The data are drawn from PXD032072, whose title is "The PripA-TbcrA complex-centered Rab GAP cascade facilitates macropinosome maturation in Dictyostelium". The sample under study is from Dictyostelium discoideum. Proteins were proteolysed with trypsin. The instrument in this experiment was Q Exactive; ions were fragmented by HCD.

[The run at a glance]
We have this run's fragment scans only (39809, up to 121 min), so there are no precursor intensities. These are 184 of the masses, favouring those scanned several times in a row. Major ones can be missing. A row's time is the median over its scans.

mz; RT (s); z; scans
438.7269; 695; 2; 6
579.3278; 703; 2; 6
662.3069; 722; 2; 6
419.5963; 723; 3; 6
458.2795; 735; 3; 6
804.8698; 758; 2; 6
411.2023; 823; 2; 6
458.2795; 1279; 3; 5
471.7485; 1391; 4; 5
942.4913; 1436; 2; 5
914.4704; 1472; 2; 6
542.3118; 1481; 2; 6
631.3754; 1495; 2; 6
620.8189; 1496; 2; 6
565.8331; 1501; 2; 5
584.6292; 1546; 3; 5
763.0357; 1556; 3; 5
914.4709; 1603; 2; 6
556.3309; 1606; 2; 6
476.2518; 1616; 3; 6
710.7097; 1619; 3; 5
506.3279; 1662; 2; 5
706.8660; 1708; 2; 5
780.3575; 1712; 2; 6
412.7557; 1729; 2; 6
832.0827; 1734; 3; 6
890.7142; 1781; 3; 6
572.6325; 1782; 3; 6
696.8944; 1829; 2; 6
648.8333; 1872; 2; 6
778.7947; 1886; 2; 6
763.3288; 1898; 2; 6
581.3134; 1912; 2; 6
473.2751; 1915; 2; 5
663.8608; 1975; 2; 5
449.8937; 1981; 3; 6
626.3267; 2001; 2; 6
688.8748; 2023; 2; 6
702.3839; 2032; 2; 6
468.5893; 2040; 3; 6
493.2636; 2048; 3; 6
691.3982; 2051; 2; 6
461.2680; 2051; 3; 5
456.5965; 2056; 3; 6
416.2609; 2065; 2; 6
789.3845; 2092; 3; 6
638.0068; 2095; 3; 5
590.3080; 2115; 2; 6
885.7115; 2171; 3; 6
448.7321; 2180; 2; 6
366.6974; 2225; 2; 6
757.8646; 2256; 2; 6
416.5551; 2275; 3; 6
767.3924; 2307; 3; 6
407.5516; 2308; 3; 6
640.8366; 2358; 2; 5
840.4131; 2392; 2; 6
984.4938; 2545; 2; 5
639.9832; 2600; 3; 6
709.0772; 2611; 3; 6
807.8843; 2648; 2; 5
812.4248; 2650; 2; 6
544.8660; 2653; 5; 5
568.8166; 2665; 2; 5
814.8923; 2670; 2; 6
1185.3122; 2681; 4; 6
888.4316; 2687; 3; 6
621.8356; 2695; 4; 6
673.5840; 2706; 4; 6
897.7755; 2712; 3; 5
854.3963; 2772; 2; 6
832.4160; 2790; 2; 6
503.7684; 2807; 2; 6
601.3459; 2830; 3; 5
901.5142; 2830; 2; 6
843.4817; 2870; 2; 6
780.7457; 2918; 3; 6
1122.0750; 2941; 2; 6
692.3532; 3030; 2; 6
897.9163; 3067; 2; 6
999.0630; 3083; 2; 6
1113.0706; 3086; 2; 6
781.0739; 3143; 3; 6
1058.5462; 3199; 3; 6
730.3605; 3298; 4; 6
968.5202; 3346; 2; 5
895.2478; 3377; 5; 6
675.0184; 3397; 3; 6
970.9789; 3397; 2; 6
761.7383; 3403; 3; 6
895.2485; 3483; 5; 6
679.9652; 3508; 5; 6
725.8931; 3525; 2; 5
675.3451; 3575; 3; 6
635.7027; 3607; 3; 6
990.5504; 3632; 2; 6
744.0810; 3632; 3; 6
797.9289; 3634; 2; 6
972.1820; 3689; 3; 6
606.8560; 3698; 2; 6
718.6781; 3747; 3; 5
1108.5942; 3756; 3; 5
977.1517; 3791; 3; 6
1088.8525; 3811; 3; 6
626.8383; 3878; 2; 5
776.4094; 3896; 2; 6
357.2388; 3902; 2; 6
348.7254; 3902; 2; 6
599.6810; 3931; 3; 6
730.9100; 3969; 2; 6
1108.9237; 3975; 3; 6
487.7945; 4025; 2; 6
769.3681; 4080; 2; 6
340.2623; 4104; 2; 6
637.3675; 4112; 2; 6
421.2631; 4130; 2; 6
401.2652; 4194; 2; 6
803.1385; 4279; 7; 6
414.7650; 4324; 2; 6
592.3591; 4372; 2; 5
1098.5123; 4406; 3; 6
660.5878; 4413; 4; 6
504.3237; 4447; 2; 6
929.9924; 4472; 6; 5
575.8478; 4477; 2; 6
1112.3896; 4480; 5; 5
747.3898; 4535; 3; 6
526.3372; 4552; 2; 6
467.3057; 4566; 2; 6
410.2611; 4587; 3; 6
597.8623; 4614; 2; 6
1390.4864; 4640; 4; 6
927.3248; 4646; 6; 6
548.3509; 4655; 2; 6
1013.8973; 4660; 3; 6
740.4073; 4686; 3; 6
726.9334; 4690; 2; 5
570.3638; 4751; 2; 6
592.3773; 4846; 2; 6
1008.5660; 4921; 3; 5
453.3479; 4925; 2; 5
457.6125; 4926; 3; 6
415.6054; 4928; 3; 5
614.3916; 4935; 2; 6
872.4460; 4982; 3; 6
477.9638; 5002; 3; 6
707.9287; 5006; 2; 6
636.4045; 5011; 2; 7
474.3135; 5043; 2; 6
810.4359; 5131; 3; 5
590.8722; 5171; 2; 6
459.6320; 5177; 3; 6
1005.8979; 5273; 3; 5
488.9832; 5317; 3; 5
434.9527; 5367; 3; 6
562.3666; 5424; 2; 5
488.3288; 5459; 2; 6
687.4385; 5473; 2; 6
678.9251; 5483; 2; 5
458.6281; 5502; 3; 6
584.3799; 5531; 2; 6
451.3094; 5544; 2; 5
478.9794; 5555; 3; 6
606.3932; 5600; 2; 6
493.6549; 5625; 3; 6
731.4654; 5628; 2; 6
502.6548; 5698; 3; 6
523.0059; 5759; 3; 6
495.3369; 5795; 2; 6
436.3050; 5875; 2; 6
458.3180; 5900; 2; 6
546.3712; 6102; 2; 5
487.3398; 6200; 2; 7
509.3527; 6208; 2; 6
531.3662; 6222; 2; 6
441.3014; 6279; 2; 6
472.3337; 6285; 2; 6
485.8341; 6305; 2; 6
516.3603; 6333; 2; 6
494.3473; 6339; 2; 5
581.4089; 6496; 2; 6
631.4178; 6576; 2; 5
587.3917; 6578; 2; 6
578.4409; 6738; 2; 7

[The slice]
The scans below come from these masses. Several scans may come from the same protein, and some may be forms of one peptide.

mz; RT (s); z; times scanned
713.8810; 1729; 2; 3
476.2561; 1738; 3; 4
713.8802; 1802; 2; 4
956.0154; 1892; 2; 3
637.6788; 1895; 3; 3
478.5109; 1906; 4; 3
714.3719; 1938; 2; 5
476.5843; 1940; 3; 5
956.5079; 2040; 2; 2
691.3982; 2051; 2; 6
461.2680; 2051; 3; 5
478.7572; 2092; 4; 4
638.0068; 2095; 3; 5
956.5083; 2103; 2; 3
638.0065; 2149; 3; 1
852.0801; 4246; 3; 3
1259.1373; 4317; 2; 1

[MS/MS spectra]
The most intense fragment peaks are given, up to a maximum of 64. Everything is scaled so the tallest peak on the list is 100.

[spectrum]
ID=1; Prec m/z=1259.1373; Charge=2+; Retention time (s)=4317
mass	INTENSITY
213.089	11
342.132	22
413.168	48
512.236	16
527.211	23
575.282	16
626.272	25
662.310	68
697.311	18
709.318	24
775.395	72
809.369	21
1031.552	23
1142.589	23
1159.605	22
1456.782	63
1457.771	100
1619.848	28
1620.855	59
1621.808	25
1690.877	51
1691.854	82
Peak annotations: none made
Sequence: unassigned

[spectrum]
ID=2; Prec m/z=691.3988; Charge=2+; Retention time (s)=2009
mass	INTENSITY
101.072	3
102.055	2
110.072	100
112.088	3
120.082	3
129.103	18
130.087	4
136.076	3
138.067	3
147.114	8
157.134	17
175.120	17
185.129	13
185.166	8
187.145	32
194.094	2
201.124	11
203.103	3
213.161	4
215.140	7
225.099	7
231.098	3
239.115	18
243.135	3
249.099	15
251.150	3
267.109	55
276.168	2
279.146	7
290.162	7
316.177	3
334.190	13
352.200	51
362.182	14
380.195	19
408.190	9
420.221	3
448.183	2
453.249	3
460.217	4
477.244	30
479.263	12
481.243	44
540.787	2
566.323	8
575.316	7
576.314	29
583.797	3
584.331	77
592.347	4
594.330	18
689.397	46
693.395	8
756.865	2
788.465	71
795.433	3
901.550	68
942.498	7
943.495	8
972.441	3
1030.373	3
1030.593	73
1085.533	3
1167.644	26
Peak annotations:
imm E: 102.06
imm H: 110.07
imm R-NH3: 112.09
y1: 175.12
int(IV-CO): 185.17
a2: 187.15
int(IV): 213.16
b2: 215.14
int(HE-CO): 239.12
int(EI): 243.14
int(HE-H2O): 249.10
int(IH): 251.15
int(HE): 267.11
y2: 276.17
b3-H2O: 334.19
b3: 352.20
int(IHE-H2O): 362.18
int(IHE): 380.20
y4: 420.22
a4: 453.25
y5-NH3: 460.22
y5: 477.24
int(HEIV): 479.26
b4: 481.24
y6: 576.31
y11++: 584.33
b5: 594.33
y7: 689.40
b6: 693.40
y8: 788.47
y9: 901.55
y10: 1030.59
y11: 1167.64
Sequence: TIHEIVLVGGSTR 0.99

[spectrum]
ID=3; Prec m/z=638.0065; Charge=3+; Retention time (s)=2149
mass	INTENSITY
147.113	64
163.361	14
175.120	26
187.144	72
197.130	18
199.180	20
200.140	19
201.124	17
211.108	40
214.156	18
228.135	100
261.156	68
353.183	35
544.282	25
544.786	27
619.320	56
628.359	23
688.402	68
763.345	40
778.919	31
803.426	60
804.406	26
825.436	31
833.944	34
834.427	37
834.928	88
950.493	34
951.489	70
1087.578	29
Peak annotations:
y1: 147.11
a2: 200.14
b2-NH3: 211.11
b2: 228.14
y2: 261.16
y9++: 544.28
y9++ isotope: 544.79
y6: 688.40
y7: 803.43
y14-NH3++: 834.43
y8: 950.49
Sequence: VQQLLQDHFN[Deamidated]GKELNK 0.99

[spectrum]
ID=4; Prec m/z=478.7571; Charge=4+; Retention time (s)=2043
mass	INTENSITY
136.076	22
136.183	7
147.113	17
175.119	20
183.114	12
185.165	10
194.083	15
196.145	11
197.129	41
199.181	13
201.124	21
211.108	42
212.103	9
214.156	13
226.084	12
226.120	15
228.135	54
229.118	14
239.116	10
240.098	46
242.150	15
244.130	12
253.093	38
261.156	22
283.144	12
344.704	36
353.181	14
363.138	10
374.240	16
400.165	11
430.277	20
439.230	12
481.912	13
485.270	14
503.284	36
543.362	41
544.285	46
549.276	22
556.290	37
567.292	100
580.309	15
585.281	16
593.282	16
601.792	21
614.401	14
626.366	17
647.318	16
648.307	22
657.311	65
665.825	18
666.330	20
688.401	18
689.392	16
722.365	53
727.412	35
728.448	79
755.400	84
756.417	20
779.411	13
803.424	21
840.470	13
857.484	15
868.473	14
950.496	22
Same neutral mass as scan 3, in a different charge state, but 2 min earlier. Shared peaks include that scan's b2, y1, y2, y6, y7, y8 and y9++.
Peak annotations:
y1: 147.11
b2-NH3: 211.11
b2: 228.14
y2-NH3: 244.13
y2: 261.16
y6++: 344.70
y3: 374.24
int(DHF): 400.17
y12+++: 481.91
y4-H2O: 485.27
y4: 503.28
y9++: 544.29
y10-NH3++: 593.28
y10++: 601.79
y11-NH3++: 657.31
y11++: 665.83
y11++ isotope: 666.33
y6: 688.40
y12++: 722.37
y7: 803.42
y8: 950.50
Sequence: VQQLLQDHFN[Deamidated]GKELNK 0.99

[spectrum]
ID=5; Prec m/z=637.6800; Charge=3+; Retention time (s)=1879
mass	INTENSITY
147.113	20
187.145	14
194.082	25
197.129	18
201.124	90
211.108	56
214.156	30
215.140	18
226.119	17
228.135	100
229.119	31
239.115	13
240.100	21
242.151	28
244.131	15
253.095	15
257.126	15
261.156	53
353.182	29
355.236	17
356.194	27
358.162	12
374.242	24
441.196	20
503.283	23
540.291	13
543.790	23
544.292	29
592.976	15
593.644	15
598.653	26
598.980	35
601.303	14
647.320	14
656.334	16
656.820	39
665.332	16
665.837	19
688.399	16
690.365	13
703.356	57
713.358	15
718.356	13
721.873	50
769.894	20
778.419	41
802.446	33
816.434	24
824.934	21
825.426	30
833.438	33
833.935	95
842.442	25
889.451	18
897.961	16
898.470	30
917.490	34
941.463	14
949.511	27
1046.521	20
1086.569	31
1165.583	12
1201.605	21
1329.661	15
Relative to scan 3, this peptide measures about 0.98 Da lighter. Recurring here: scan 3's b2, y1, y2 and y6. Shifted by that mass, divided by the ion's charge: scan 3's y7 to 802.45, y8 to 949.51, y9++ to 543.79.
Peak annotations:
y1: 147.11
b2-NH3: 211.11
int(QL-CO): 214.16
b2: 228.14
int(QL): 242.15
y2-NH3: 244.13
int(DH): 253.10
int(QQ): 257.13
y2: 261.16
int(QLL): 355.24
b3: 356.19
y3: 374.24
y4: 503.28
y9++: 543.79
y9++ isotope: 544.29
y10++: 601.30
y11-H2O++: 656.33
y11-NH3++: 656.82
y11++: 665.33
y11++ isotope: 665.84
y6: 688.40
y12-NH3++: 713.36
y12++: 721.87
y13-NH3++: 769.89
y13++: 778.42
y7: 802.45
y14-H2O++: 833.44
y14-NH3++: 833.94
y14++: 842.44
y15-NH3++: 897.96
y15-NH3++ isotope: 898.47
y8: 949.51
y9: 1086.57
y10: 1201.61
y11: 1329.66
Sequence: VQQLLQDHFNGKELNK 0.99
Probably mixed in: DIETIYANAHK, charge 2, m/z 637.83; its peaks: b2 229.12, b3 358.16, y5 540.29, y6 703.36, y7 816.43, y8 917.49

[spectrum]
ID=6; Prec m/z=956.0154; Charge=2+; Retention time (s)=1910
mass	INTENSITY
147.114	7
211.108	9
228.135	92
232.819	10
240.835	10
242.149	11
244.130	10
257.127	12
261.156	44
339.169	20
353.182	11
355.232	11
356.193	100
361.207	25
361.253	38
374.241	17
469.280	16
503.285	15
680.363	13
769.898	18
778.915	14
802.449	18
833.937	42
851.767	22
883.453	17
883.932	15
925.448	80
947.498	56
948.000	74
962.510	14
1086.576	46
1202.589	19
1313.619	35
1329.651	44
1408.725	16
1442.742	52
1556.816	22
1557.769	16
Same neutral mass as scan 5, at another charge. Shared peaks include scan 5's b3, y1, y2, y3, y4, y7, y9 and y11.
Peak annotations:
y1: 147.11
b2-NH3: 211.11
b2: 228.14
int(QL): 242.15
y2-NH3: 244.13
int(QQ): 257.13
y2: 261.16
b3-NH3: 339.17
b3: 356.19
y3: 374.24
b4: 469.28
y4: 503.29
y13-NH3++: 769.90
y7: 802.45
y14-NH3++: 833.94
precursor-NH3++: 947.50
precursor-NH3++ isotope: 948.00
b8: 962.51
y9: 1086.58
y11: 1329.65
b12: 1408.73
y12: 1442.74
Sequence: VQQLLQDHFNGKELNK 0.99

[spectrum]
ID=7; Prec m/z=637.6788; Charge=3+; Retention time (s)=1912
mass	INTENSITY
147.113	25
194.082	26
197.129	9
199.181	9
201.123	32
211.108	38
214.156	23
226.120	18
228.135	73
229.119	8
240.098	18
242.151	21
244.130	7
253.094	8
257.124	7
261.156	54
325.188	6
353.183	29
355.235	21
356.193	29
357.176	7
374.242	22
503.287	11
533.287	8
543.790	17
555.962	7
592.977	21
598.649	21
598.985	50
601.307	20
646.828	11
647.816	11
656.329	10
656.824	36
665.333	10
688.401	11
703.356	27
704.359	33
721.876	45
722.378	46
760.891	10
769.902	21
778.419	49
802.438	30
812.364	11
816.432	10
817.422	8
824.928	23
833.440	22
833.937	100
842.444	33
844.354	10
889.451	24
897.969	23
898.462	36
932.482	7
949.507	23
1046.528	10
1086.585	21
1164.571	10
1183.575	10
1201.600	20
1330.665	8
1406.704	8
Same neutral mass as scan 6, at another charge and at about the same time. Recurring here: scan 6's b2, b3, y1, y2, y3, y4 and y7.
Peak annotations:
y1: 147.11
b2-NH3: 211.11
int(QL-CO): 214.16
b2: 228.14
int(QL): 242.15
y2-NH3: 244.13
int(DH): 253.09
int(QQ): 257.12
y2: 261.16
int(QLL): 355.24
b3: 356.19
int(LQD): 357.18
y3: 374.24
y4: 503.29
y9++: 543.79
y10++: 601.31
y11-H2O++: 656.33
y11-NH3++: 656.82
y11++: 665.33
y6: 688.40
y12++: 721.88
y12++ isotope: 722.38
y13-NH3++: 769.90
y13++: 778.42
y7: 802.44
b14-NH3++: 817.42
y14-H2O++: 833.44
y14-NH3++: 833.94
y14++: 842.44
y15-NH3++: 897.97
y8-NH3: 932.48
y8: 949.51
y10: 1201.60
Sequence: VQQLLQDHFNGKELNK 0.99

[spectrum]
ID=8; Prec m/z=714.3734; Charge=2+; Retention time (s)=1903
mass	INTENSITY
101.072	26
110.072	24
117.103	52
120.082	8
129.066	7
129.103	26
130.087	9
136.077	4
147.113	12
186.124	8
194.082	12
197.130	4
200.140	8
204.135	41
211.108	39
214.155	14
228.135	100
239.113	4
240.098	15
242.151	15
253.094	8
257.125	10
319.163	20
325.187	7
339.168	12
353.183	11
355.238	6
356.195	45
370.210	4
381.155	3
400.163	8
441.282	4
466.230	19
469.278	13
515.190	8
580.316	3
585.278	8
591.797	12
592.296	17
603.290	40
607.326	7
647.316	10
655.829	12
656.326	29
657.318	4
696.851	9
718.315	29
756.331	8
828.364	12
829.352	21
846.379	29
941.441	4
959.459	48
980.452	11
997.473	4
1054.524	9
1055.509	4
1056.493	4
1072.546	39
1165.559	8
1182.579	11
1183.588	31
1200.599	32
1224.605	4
Against scan 3, the neutral mass is about 484.27 Da lighter. Shared peaks include scan 3's b2 and y1. Moved by the same mass: scan 3's y6 to 204.14 (y2 here), y7 to 319.16 (y3 here), y8 to 466.23 (y4 here).
Peak annotations:
imm Q: 101.07
imm H: 110.07
imm F: 120.08
y1-H2O: 129.10
y1-NH3: 130.09
y1: 147.11
y2-H2O: 186.12
a2: 200.14
y2: 204.14
b2-NH3: 211.11
int(QL-CO): 214.16
b2: 228.14
int(QL): 242.15
int(DH): 253.09
int(QQ): 257.13
y3: 319.16
b3-NH3: 339.17
b3: 356.20
int(QQL): 370.21
int(QDH): 381.16
int(DHF): 400.16
a4: 441.28
y4: 466.23
b4: 469.28
int(DHFN[Deamidated]): 515.19
y10-H2O++: 591.80
y10-NH3++: 592.30
y5: 603.29
y11-H2O++: 655.83
y11-NH3++: 656.33
y6: 718.32
y7-H2O: 828.36
y7-NH3: 829.35
y7: 846.38
y8: 959.46
y9-NH3: 1055.51
y9: 1072.55
y10-NH3: 1183.59
y10: 1200.60
b10: 1224.61
Sequence: VQQLLQDHFN[Deamidated]GK 0.99

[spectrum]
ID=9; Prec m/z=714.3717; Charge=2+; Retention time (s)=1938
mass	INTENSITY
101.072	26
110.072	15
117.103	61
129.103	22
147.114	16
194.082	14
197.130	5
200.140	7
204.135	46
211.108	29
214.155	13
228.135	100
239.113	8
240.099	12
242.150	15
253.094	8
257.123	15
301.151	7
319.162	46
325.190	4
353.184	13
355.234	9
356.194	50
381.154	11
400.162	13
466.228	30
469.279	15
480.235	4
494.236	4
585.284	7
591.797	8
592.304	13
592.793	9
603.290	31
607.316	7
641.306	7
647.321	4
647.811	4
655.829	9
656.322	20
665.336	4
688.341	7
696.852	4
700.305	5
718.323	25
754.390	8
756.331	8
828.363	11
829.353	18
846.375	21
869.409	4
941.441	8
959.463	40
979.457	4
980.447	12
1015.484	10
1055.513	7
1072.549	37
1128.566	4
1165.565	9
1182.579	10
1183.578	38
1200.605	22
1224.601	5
The same precursor as scan 8. Recurring here: scan 8's y3, y4, y5, y6, y7, y8, y9 and y10.
Peak annotations:
imm Q: 101.07
imm H: 110.07
y1-H2O: 129.10
y1: 147.11
a2: 200.14
y2: 204.14
b2-NH3: 211.11
int(QL-CO): 214.16
b2: 228.14
int(QL): 242.15
int(DH): 253.09
int(QQ): 257.12
y3-H2O: 301.15
y3: 319.16
int(QLL): 355.23
b3: 356.19
int(QDH): 381.15
int(DHF): 400.16
y4: 466.23
b4: 469.28
y8++: 480.24
int(LQDH): 494.24
y10-H2O++: 591.80
y5: 603.29
y11-H2O++: 655.83
y11-NH3++: 656.32
y6-H2O: 700.31
y6: 718.32
y7-H2O: 828.36
y7-NH3: 829.35
y7: 846.38
y8: 959.46
y9-NH3: 1055.51
y9: 1072.55
y10-NH3: 1183.58
y10: 1200.61
b10: 1224.60
Sequence: VQQLLQDHFN[Deamidated]GK 0.99

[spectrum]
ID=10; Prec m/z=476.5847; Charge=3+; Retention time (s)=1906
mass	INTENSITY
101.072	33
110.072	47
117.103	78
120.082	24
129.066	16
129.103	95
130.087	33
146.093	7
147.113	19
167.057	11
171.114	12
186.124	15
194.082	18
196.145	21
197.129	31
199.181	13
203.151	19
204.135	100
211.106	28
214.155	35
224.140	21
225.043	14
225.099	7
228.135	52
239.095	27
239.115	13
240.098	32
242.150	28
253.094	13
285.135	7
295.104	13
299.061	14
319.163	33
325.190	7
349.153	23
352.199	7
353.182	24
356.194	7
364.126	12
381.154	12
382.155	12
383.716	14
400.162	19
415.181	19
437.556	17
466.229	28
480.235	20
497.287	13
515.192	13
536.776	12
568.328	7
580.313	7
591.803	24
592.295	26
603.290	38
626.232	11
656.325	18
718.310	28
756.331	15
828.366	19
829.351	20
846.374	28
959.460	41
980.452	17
Same neutral mass as scan 8, in a different charge state and at about the same time. Recurring here: that scan's y1, y2, y3, y4, y5, y6, y7 and y8.
Peak annotations:
imm Q: 101.07
imm H: 110.07
imm F: 120.08
y1-H2O: 129.10
y1-NH3: 130.09
y1: 147.11
y2-H2O: 186.12
y2: 204.14
b2-NH3: 211.11
int(QL-CO): 214.16
int(DH-CO): 225.10
b2: 228.14
int(QL): 242.15
int(DH): 253.09
int(HF): 285.14
y3: 319.16
b3: 356.19
int(QDH): 381.15
int(DHF): 400.16
y7-NH3++: 415.18
y4: 466.23
y8++: 480.24
int(DHFN[Deamidated]): 515.19
y9++: 536.78
y10-H2O++: 591.80
y10-NH3++: 592.30
y5: 603.29
y11-NH3++: 656.33
y6: 718.31
y7-H2O: 828.37
y7-NH3: 829.35
y7: 846.37
y8: 959.46
Sequence: VQQLLQDHFN[Deamidated]GK 0.99

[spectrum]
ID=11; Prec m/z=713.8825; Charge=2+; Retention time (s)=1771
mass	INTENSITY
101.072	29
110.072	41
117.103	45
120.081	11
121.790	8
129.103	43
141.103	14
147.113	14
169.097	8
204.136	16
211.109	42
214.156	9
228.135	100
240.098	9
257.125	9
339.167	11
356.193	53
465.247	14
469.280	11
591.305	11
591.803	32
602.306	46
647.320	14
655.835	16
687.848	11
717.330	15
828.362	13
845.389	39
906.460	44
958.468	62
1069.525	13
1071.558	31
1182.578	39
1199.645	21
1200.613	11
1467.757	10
Compared with scan 9, the neutral mass is about 0.98 Da lighter. Recurring here: that scan's b2, b3, b4, y1 and y2. Moved by the same mass: that scan's y4 to 465.25, y5 to 602.31, y6 to 717.33, y7 to 845.39, y8 to 958.47.
Peak annotations:
imm Q: 101.07
imm H: 110.07
imm F: 120.08
y1-H2O: 129.10
y1: 147.11
y2: 204.14
b2-NH3: 211.11
b2: 228.14
int(QQ): 257.13
b3-NH3: 339.17
b3: 356.19
y4: 465.25
b4: 469.28
y10-H2O++: 591.31
y10-NH3++: 591.80
y5: 602.31
y11-NH3++: 655.84
y6: 717.33
y7-NH3: 828.36
y7: 845.39
y8: 958.47
y9: 1071.56
y10-NH3: 1182.58
Sequence: VQQLLQDHFNGK 0.99

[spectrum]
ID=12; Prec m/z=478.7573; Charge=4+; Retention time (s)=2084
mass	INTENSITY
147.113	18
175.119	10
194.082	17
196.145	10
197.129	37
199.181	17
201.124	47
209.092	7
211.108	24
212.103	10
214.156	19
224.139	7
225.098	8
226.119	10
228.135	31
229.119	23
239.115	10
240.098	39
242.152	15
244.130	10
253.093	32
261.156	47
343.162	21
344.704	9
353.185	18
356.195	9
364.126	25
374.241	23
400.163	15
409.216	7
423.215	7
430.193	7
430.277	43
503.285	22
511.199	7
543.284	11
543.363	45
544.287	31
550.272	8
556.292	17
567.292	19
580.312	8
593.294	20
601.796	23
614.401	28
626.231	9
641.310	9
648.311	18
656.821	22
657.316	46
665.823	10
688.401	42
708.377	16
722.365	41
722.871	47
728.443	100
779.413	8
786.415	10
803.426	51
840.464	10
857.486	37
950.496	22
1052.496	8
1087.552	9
Same precursor as scan 4. Recurring here: scan 4's y6, y6++, y7, y8, y9++, y10++, y11++ and y12++.
Peak annotations:
y1: 147.11
b2-NH3: 211.11
b2: 228.14
y2-NH3: 244.13
y2: 261.16
y6++: 344.70
b3: 356.20
y3: 374.24
int(DHF): 400.16
int(N[Deamidated]GKE): 430.19
y4: 503.29
y9++: 544.29
y10++: 601.80
b11++: 641.31
y11-H2O++: 656.82
y11-NH3++: 657.32
y11++: 665.82
y6: 688.40
y12++: 722.37
y12++ isotope: 722.87
y7: 803.43
y8: 950.50
y9: 1087.55
Sequence: VQQLLQDHFN[Deamidated]GKELNK 0.99

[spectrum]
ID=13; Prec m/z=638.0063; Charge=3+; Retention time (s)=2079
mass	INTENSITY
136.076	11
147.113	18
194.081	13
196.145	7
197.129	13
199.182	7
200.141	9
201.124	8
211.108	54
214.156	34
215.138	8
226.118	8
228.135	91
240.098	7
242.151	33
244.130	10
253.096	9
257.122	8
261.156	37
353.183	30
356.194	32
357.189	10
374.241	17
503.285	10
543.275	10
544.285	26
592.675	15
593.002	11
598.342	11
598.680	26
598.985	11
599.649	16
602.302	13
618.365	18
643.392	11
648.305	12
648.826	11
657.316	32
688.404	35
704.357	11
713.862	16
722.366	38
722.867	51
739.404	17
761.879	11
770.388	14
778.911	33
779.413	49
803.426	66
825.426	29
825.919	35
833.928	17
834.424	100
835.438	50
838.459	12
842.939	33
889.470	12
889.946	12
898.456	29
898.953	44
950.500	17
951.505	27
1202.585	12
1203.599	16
Same precursor as scan 3. Shared peaks include that scan's b2, y1, y2, y6, y7, y8 and y9++.
Peak annotations:
y1: 147.11
a2: 200.14
b2-NH3: 211.11
int(QL-CO): 214.16
b2: 228.14
int(QL): 242.15
y2-NH3: 244.13
int(DH): 253.10
y2: 261.16
b3: 356.19
y3: 374.24
y4: 503.29
y9++: 544.29
y11-NH3++: 657.32
y6: 688.40
y12-NH3++: 713.86
y12++: 722.37
y12++ isotope: 722.87
y13-NH3++: 770.39
y13++: 778.91
y13++ isotope: 779.41
y7: 803.43
y14-H2O++: 833.93
y14-NH3++: 834.42
y14++: 842.94
y15-NH3++: 898.46
y15-NH3++ isotope: 898.95
y8: 950.50
y10: 1202.59
Sequence: VQQLLQDHFN[Deamidated]GKELNK 0.99

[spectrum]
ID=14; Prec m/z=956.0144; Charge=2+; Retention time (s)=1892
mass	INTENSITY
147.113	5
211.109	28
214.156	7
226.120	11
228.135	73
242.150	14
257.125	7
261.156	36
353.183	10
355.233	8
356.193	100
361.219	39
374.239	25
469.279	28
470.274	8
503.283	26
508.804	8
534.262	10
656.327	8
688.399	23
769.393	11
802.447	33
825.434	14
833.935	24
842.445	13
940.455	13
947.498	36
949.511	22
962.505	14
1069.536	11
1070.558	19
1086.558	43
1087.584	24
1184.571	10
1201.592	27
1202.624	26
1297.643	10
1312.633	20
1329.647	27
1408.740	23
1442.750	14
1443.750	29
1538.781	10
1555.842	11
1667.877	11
The same neutral mass as scan 7, at another charge and at about the same time. Recurring here: scan 7's y2, y3, y4, y6, y7, y8, y10 and y14++.
Peak annotations:
y1: 147.11
b2-NH3: 211.11
int(QL-CO): 214.16
b2: 228.14
int(QL): 242.15
int(QQ): 257.13
y2: 261.16
int(QLL): 355.23
b3: 356.19
y3: 374.24
b4: 469.28
y4: 503.28
y11-H2O++: 656.33
y6: 688.40
b13++: 769.39
y7: 802.45
b7: 825.43
y14-NH3++: 833.94
y14++: 842.45
precursor-NH3++: 947.50
y8: 949.51
b8: 962.51
y9-NH3: 1069.54
y9: 1086.56
y10-NH3: 1184.57
y10: 1201.59
y11-NH3: 1312.63
y11: 1329.65
b12: 1408.74
y12: 1442.75
y13-NH3: 1538.78
y13: 1555.84
Sequence: VQQLLQDHFNGKELNK 0.99

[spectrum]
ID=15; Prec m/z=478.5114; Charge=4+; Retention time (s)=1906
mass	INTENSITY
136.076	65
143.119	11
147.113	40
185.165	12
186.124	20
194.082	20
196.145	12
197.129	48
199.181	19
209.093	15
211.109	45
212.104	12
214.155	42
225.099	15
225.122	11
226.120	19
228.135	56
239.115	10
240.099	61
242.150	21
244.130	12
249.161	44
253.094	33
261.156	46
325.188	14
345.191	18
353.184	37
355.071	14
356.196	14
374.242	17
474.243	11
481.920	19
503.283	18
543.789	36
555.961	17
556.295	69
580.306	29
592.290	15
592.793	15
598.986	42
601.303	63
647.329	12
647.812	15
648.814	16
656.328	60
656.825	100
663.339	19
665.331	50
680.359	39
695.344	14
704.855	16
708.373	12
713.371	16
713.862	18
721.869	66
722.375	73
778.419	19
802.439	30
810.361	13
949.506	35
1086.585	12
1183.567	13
Same neutral mass as scan 6, in a different charge state and at about the same time. The peaks in common include scan 6's b2, b3, y1, y2, y3, y4, y7 and y9.
Peak annotations:
y1: 147.11
int(GK): 186.12
b2-NH3: 211.11
int(QL-CO): 214.16
int(DH-CO): 225.10
b2: 228.14
int(QL): 242.15
y2-NH3: 244.13
int(DH): 253.09
y2: 261.16
b3: 356.20
y3: 374.24
y4: 503.28
y9++: 543.79
y10-H2O++: 592.29
y10-NH3++: 592.79
y10++: 601.30
y11-H2O++: 656.33
y11-NH3++: 656.83
y11++: 665.33
y12-NH3++: 713.37
y12++: 721.87
y12++ isotope: 722.38
y13++: 778.42
y7: 802.44
y8: 949.51
y9: 1086.59
Sequence: VQQLLQDHFNGKELNK 0.99

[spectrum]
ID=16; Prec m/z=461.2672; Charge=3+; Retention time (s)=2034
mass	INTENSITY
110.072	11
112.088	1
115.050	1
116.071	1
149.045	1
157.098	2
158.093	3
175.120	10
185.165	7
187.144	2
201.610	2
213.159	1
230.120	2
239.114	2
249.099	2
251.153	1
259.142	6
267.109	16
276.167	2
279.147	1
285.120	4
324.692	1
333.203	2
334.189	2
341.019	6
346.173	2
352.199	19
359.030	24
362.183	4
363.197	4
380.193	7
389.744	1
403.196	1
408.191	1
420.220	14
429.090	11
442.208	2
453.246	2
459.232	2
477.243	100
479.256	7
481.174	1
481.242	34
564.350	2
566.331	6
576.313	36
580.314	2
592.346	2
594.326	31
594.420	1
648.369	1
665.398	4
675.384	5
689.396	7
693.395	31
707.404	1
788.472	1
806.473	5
The same neutral mass as scan 2, in a different charge state and at about the same time. Recurring here: scan 2's b6, y1, y2, y4, y5, y6, y7 and y8.
Peak annotations:
imm H: 110.07
imm R-NH3: 112.09
int(GG): 115.05
int(VG): 157.10
y1-NH3: 158.09
y1: 175.12
int(IV-CO): 185.17
a2: 187.14
y4-H2O++: 201.61
int(IV): 213.16
y5-H2O++: 230.12
int(HE-CO): 239.11
int(HE-H2O): 249.10
int(IH): 251.15
y2-NH3: 259.14
int(HE): 267.11
y2: 276.17
b3-H2O: 334.19
y3-NH3: 346.17
b3: 352.20
int(IHE-H2O): 362.18
y3: 363.20
int(IHE): 380.19
y4-NH3: 403.20
y4: 420.22
a4: 453.25
y5-H2O: 459.23
y5: 477.24
b4: 481.24
a5: 566.33
y6: 576.31
b5: 594.33
a6: 665.40
b6-H2O: 675.38
y7: 689.40
b6: 693.40
y8: 788.47
b7: 806.47
Sequence: TIHEIVLVGGSTR 0.99

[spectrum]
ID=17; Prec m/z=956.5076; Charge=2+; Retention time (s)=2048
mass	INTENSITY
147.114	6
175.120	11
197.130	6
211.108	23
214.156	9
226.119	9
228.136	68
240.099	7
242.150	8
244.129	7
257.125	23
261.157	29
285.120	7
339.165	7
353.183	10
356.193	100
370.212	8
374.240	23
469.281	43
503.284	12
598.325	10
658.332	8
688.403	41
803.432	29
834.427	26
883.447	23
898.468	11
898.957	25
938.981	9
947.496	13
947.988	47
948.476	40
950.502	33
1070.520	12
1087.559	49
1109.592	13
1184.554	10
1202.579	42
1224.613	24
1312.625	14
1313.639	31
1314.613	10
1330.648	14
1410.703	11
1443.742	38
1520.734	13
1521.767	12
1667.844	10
The same neutral mass as scan 12, at another charge. Recurring here: scan 12's y1, y2, y3, y4, y6, y7, y8 and y9.
Peak annotations:
y1: 147.11
b2-NH3: 211.11
int(QL-CO): 214.16
b2: 228.14
int(QL): 242.15
y2-NH3: 244.13
int(QQ): 257.13
y2: 261.16
b3-NH3: 339.17
b3: 356.19
int(QQL): 370.21
y3: 374.24
b4: 469.28
y4: 503.28
y6: 688.40
y7: 803.43
y14-NH3++: 834.43
b15++: 883.45
y15-NH3++: 898.47
precursor-H2O++: 947.50
precursor-NH3++: 947.99
y8: 950.50
y9-NH3: 1070.52
y9: 1087.56
b9: 1109.59
y10-H2O: 1184.55
y10: 1202.58
b10: 1224.61
y11-H2O: 1312.63
y11-NH3: 1313.64
y11: 1330.65
y12: 1443.74
b13-H2O: 1520.73
b13-NH3: 1521.77
y14-NH3: 1667.84
Sequence: VQQLLQDHFN[Deamidated]GKELNK 0.99

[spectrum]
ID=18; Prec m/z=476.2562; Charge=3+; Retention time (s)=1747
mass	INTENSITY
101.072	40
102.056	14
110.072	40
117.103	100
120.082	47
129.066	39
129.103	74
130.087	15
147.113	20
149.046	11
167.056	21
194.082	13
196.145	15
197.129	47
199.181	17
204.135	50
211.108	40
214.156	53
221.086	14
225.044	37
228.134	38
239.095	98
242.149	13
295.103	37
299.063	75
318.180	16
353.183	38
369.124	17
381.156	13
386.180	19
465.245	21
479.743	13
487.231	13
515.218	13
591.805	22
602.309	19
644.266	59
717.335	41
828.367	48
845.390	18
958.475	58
Same neutral mass as scan 11, in a different charge state and at about the same time. The peaks in common include scan 11's b2, y1, y2, y4, y5, y6, y7 and y8.
Peak annotations:
imm Q: 101.07
imm H: 110.07
imm F: 120.08
y1-H2O: 129.10
y1-NH3: 130.09
y1: 147.11
y2: 204.14
b2-NH3: 211.11
b2: 228.13
y3: 318.18
int(QDH): 381.16
y4: 465.25
y8++: 479.74
y10-NH3++: 591.81
y5: 602.31
y6: 717.34
y7-NH3: 828.37
y7: 845.39
y8: 958.48
Sequence: VQQLLQDHFNGK 0.99

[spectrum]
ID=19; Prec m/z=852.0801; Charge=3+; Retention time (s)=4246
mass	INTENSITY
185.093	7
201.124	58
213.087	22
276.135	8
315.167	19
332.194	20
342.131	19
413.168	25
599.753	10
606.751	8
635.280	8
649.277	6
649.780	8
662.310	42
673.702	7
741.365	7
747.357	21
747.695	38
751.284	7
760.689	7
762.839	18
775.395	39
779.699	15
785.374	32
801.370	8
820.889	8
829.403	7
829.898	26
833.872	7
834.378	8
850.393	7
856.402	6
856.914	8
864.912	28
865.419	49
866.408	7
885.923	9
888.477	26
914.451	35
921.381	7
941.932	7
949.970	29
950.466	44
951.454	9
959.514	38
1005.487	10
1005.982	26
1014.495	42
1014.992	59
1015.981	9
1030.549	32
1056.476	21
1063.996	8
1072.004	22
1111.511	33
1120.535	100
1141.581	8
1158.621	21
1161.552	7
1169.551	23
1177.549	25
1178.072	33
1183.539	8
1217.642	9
Peak annotations: none made
Sequence: no confident match

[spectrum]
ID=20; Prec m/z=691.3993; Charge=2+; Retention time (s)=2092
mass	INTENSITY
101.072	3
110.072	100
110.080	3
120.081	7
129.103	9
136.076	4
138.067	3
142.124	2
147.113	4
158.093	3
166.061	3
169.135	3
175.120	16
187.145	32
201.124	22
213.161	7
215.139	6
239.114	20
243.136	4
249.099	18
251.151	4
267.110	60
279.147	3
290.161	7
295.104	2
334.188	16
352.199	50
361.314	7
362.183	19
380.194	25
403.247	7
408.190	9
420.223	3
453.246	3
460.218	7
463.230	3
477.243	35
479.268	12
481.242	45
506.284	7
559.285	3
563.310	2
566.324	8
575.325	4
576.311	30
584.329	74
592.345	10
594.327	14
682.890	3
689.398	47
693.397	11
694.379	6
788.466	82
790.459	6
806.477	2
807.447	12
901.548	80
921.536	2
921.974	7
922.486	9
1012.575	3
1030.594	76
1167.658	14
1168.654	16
The same precursor as scan 2. Recurring here: that scan's y5, y6, y7, y8, y9, y10, y11 and y11++.
Peak annotations:
imm H: 110.07
y1-NH3: 158.09
y1: 175.12
a2: 187.15
int(IV): 213.16
b2: 215.14
int(HE-CO): 239.11
int(EI): 243.14
int(HE-H2O): 249.10
int(IH): 251.15
int(HE): 267.11
b3-H2O: 334.19
b3: 352.20
int(IHE-H2O): 362.18
int(IHE): 380.19
y4: 420.22
a4: 453.25
y5-NH3: 460.22
b4-H2O: 463.23
y5: 477.24
b4: 481.24
y6-NH3: 559.29
y11-H2O++: 575.33
y6: 576.31
y11++: 584.33
b5: 594.33
y7: 689.40
b6: 693.40
y8: 788.47
b7: 806.48
y9: 901.55
y10-H2O: 1012.58
y10: 1030.59
y11: 1167.66
y11 isotope: 1168.65
Sequence: TIHEIVLVGGSTR 0.99

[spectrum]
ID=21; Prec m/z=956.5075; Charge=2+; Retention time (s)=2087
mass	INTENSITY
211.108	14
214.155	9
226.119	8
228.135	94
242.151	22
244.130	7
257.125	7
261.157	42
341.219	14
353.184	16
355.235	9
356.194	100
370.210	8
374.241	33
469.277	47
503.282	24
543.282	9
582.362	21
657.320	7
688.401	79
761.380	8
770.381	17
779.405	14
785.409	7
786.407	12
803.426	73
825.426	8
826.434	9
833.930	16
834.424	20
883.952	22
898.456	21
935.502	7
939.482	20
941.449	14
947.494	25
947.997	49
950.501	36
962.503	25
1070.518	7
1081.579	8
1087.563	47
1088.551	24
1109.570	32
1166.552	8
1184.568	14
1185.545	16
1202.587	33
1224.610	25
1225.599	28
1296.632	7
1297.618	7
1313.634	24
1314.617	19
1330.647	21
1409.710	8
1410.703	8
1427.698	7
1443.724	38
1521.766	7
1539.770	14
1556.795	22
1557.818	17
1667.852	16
The same precursor as scan 17. Shared peaks include that scan's y4, y6, y7, y8, y9, y10, y11 and y12.
Peak annotations:
b2-NH3: 211.11
int(QL-CO): 214.16
b2: 228.14
int(QL): 242.15
y2-NH3: 244.13
int(QQ): 257.13
y2: 261.16
int(QLL): 355.24
b3: 356.19
int(QQL): 370.21
y3: 374.24
b4: 469.28
y4: 503.28
b5: 582.36
y11-NH3++: 657.32
y6: 688.40
b13-NH3++: 761.38
y13-NH3++: 770.38
y7-H2O: 785.41
y7-NH3: 786.41
y7: 803.43
b14++: 826.43
y14-H2O++: 833.93
y14-NH3++: 834.42
y15-NH3++: 898.46
precursor-H2O++: 947.49
precursor-NH3++: 948.00
y8: 950.50
b8: 962.50
y9-NH3: 1070.52
a9: 1081.58
y9: 1087.56
b9: 1109.57
y10-H2O: 1184.57
y10-NH3: 1185.55
y10: 1202.59
b10: 1224.61
y11-NH3: 1313.63
y11: 1330.65
b12: 1409.71
b12 isotope: 1410.70
y12: 1443.72
y13-NH3: 1539.77
y13: 1556.80
y14-NH3: 1667.85
Sequence: VQQLLQDHFN[Deamidated]GKELNK 0.99

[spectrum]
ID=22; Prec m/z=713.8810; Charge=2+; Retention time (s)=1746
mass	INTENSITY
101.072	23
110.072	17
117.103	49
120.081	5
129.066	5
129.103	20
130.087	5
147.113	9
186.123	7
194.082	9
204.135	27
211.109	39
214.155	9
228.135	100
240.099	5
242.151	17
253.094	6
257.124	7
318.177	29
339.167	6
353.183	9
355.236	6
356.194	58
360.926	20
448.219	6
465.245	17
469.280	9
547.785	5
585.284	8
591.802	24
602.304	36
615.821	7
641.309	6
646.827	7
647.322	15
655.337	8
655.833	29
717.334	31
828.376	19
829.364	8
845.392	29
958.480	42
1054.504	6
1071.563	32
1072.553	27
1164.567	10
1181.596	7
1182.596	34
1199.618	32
The same neutral mass as scan 18, in a different charge state and at about the same time. Shared peaks include scan 18's y1, y2, y3, y4, y5, y6, y7 and y8.
Peak annotations:
imm Q: 101.07
imm H: 110.07
imm F: 120.08
y1-H2O: 129.10
y1-NH3: 130.09
y1: 147.11
y2-H2O: 186.12
y2: 204.14
b2-NH3: 211.11
int(QL-CO): 214.16
b2: 228.14
int(QL): 242.15
int(DH): 253.09
int(QQ): 257.12
y3: 318.18
b3-NH3: 339.17
int(QLL): 355.24
b3: 356.19
y4-NH3: 448.22
y4: 465.25
b4: 469.28
y5-NH3: 585.28
y10-NH3++: 591.80
y5: 602.30
y11-H2O++: 655.34
y11-NH3++: 655.83
y6: 717.33
y7-NH3: 828.38
y7: 845.39
y8: 958.48
y9: 1071.56
y10-H2O: 1181.60
y10-NH3: 1182.60
y10: 1199.62
Sequence: VQQLLQDHFNGK 0.99

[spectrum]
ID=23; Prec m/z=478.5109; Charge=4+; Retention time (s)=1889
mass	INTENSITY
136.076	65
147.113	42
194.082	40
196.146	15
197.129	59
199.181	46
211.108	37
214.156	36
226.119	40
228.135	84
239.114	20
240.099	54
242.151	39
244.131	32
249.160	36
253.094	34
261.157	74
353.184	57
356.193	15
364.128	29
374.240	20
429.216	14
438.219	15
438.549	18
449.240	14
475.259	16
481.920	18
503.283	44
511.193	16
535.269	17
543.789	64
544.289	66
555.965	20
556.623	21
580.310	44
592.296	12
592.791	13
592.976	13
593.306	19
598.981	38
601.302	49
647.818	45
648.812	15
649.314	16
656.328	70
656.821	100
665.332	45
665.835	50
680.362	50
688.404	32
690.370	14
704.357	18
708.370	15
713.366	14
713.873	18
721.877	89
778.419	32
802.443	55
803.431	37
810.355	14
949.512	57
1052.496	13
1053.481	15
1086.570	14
Same neutral mass as scan 7, at another charge and at about the same time. Recurring here: that scan's y6, y7, y8, y9++, y10++, y11++, y12++ and y13++.
Peak annotations:
y1: 147.11
b2-NH3: 211.11
int(QL-CO): 214.16
b2: 228.14
int(QL): 242.15
y2-NH3: 244.13
int(DH): 253.09
y2: 261.16
b3: 356.19
y3: 374.24
y8++: 475.26
y4: 503.28
y9++: 543.79
y9++ isotope: 544.29
y10-H2O++: 592.30
y10-NH3++: 592.79
y10++: 601.30
y11-H2O++: 656.33
y11-NH3++: 656.82
y11++: 665.33
y11++ isotope: 665.84
y6: 688.40
y12-NH3++: 713.37
y12-NH3++ isotope: 713.87
y12++: 721.88
y13++: 778.42
y7: 802.44
y8: 949.51
y9: 1086.57
Sequence: VQQLLQDHFNGKELNK 0.99

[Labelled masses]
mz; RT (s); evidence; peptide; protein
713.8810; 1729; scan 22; VQQLLQDHFNGK; hspE-1
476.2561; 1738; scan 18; VQQLLQDHFNGK; hspE-1
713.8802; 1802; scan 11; VQQLLQDHFNGK; hspE-1
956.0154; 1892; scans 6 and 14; VQQLLQDHFNGKELNK; hspE-1
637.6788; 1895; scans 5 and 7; VQQLLQDHFNGKELNK; hspE-1
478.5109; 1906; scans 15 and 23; VQQLLQDHFNGKELNK; hspE-1
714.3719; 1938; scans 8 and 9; VQQLLQDHFN[Deamidated]GK; hspE-1
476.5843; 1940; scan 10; VQQLLQDHFN[Deamidated]GK; hspE-1
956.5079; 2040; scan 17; VQQLLQDHFN[Deamidated]GKELNK; hspE-1
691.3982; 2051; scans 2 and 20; TIHEIVLVGGSTR; hspE-1
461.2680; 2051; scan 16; TIHEIVLVGGSTR; hspE-1
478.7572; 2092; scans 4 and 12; VQQLLQDHFN[Deamidated]GKELNK; hspE-1
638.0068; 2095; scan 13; VQQLLQDHFN[Deamidated]GKELNK; hspE-1
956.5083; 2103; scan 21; VQQLLQDHFN[Deamidated]GKELNK; hspE-1
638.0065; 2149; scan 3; VQQLLQDHFN[Deamidated]GKELNK; hspE-1
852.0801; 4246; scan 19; unassigned; -
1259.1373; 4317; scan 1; unassigned; -

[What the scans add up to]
- Scans 2, 3, 4, 5, 6, 7, 8, 9, 10, 11, 12, 13, 14, 15, 16, 17, 18, 20, 21, 22 and 23: 3 peptides of Heat shock cognate 70 kDa protein 2 (hspE-1, Q557E0). These scans cover residues 329-341 and 345-360 of its 632 residues.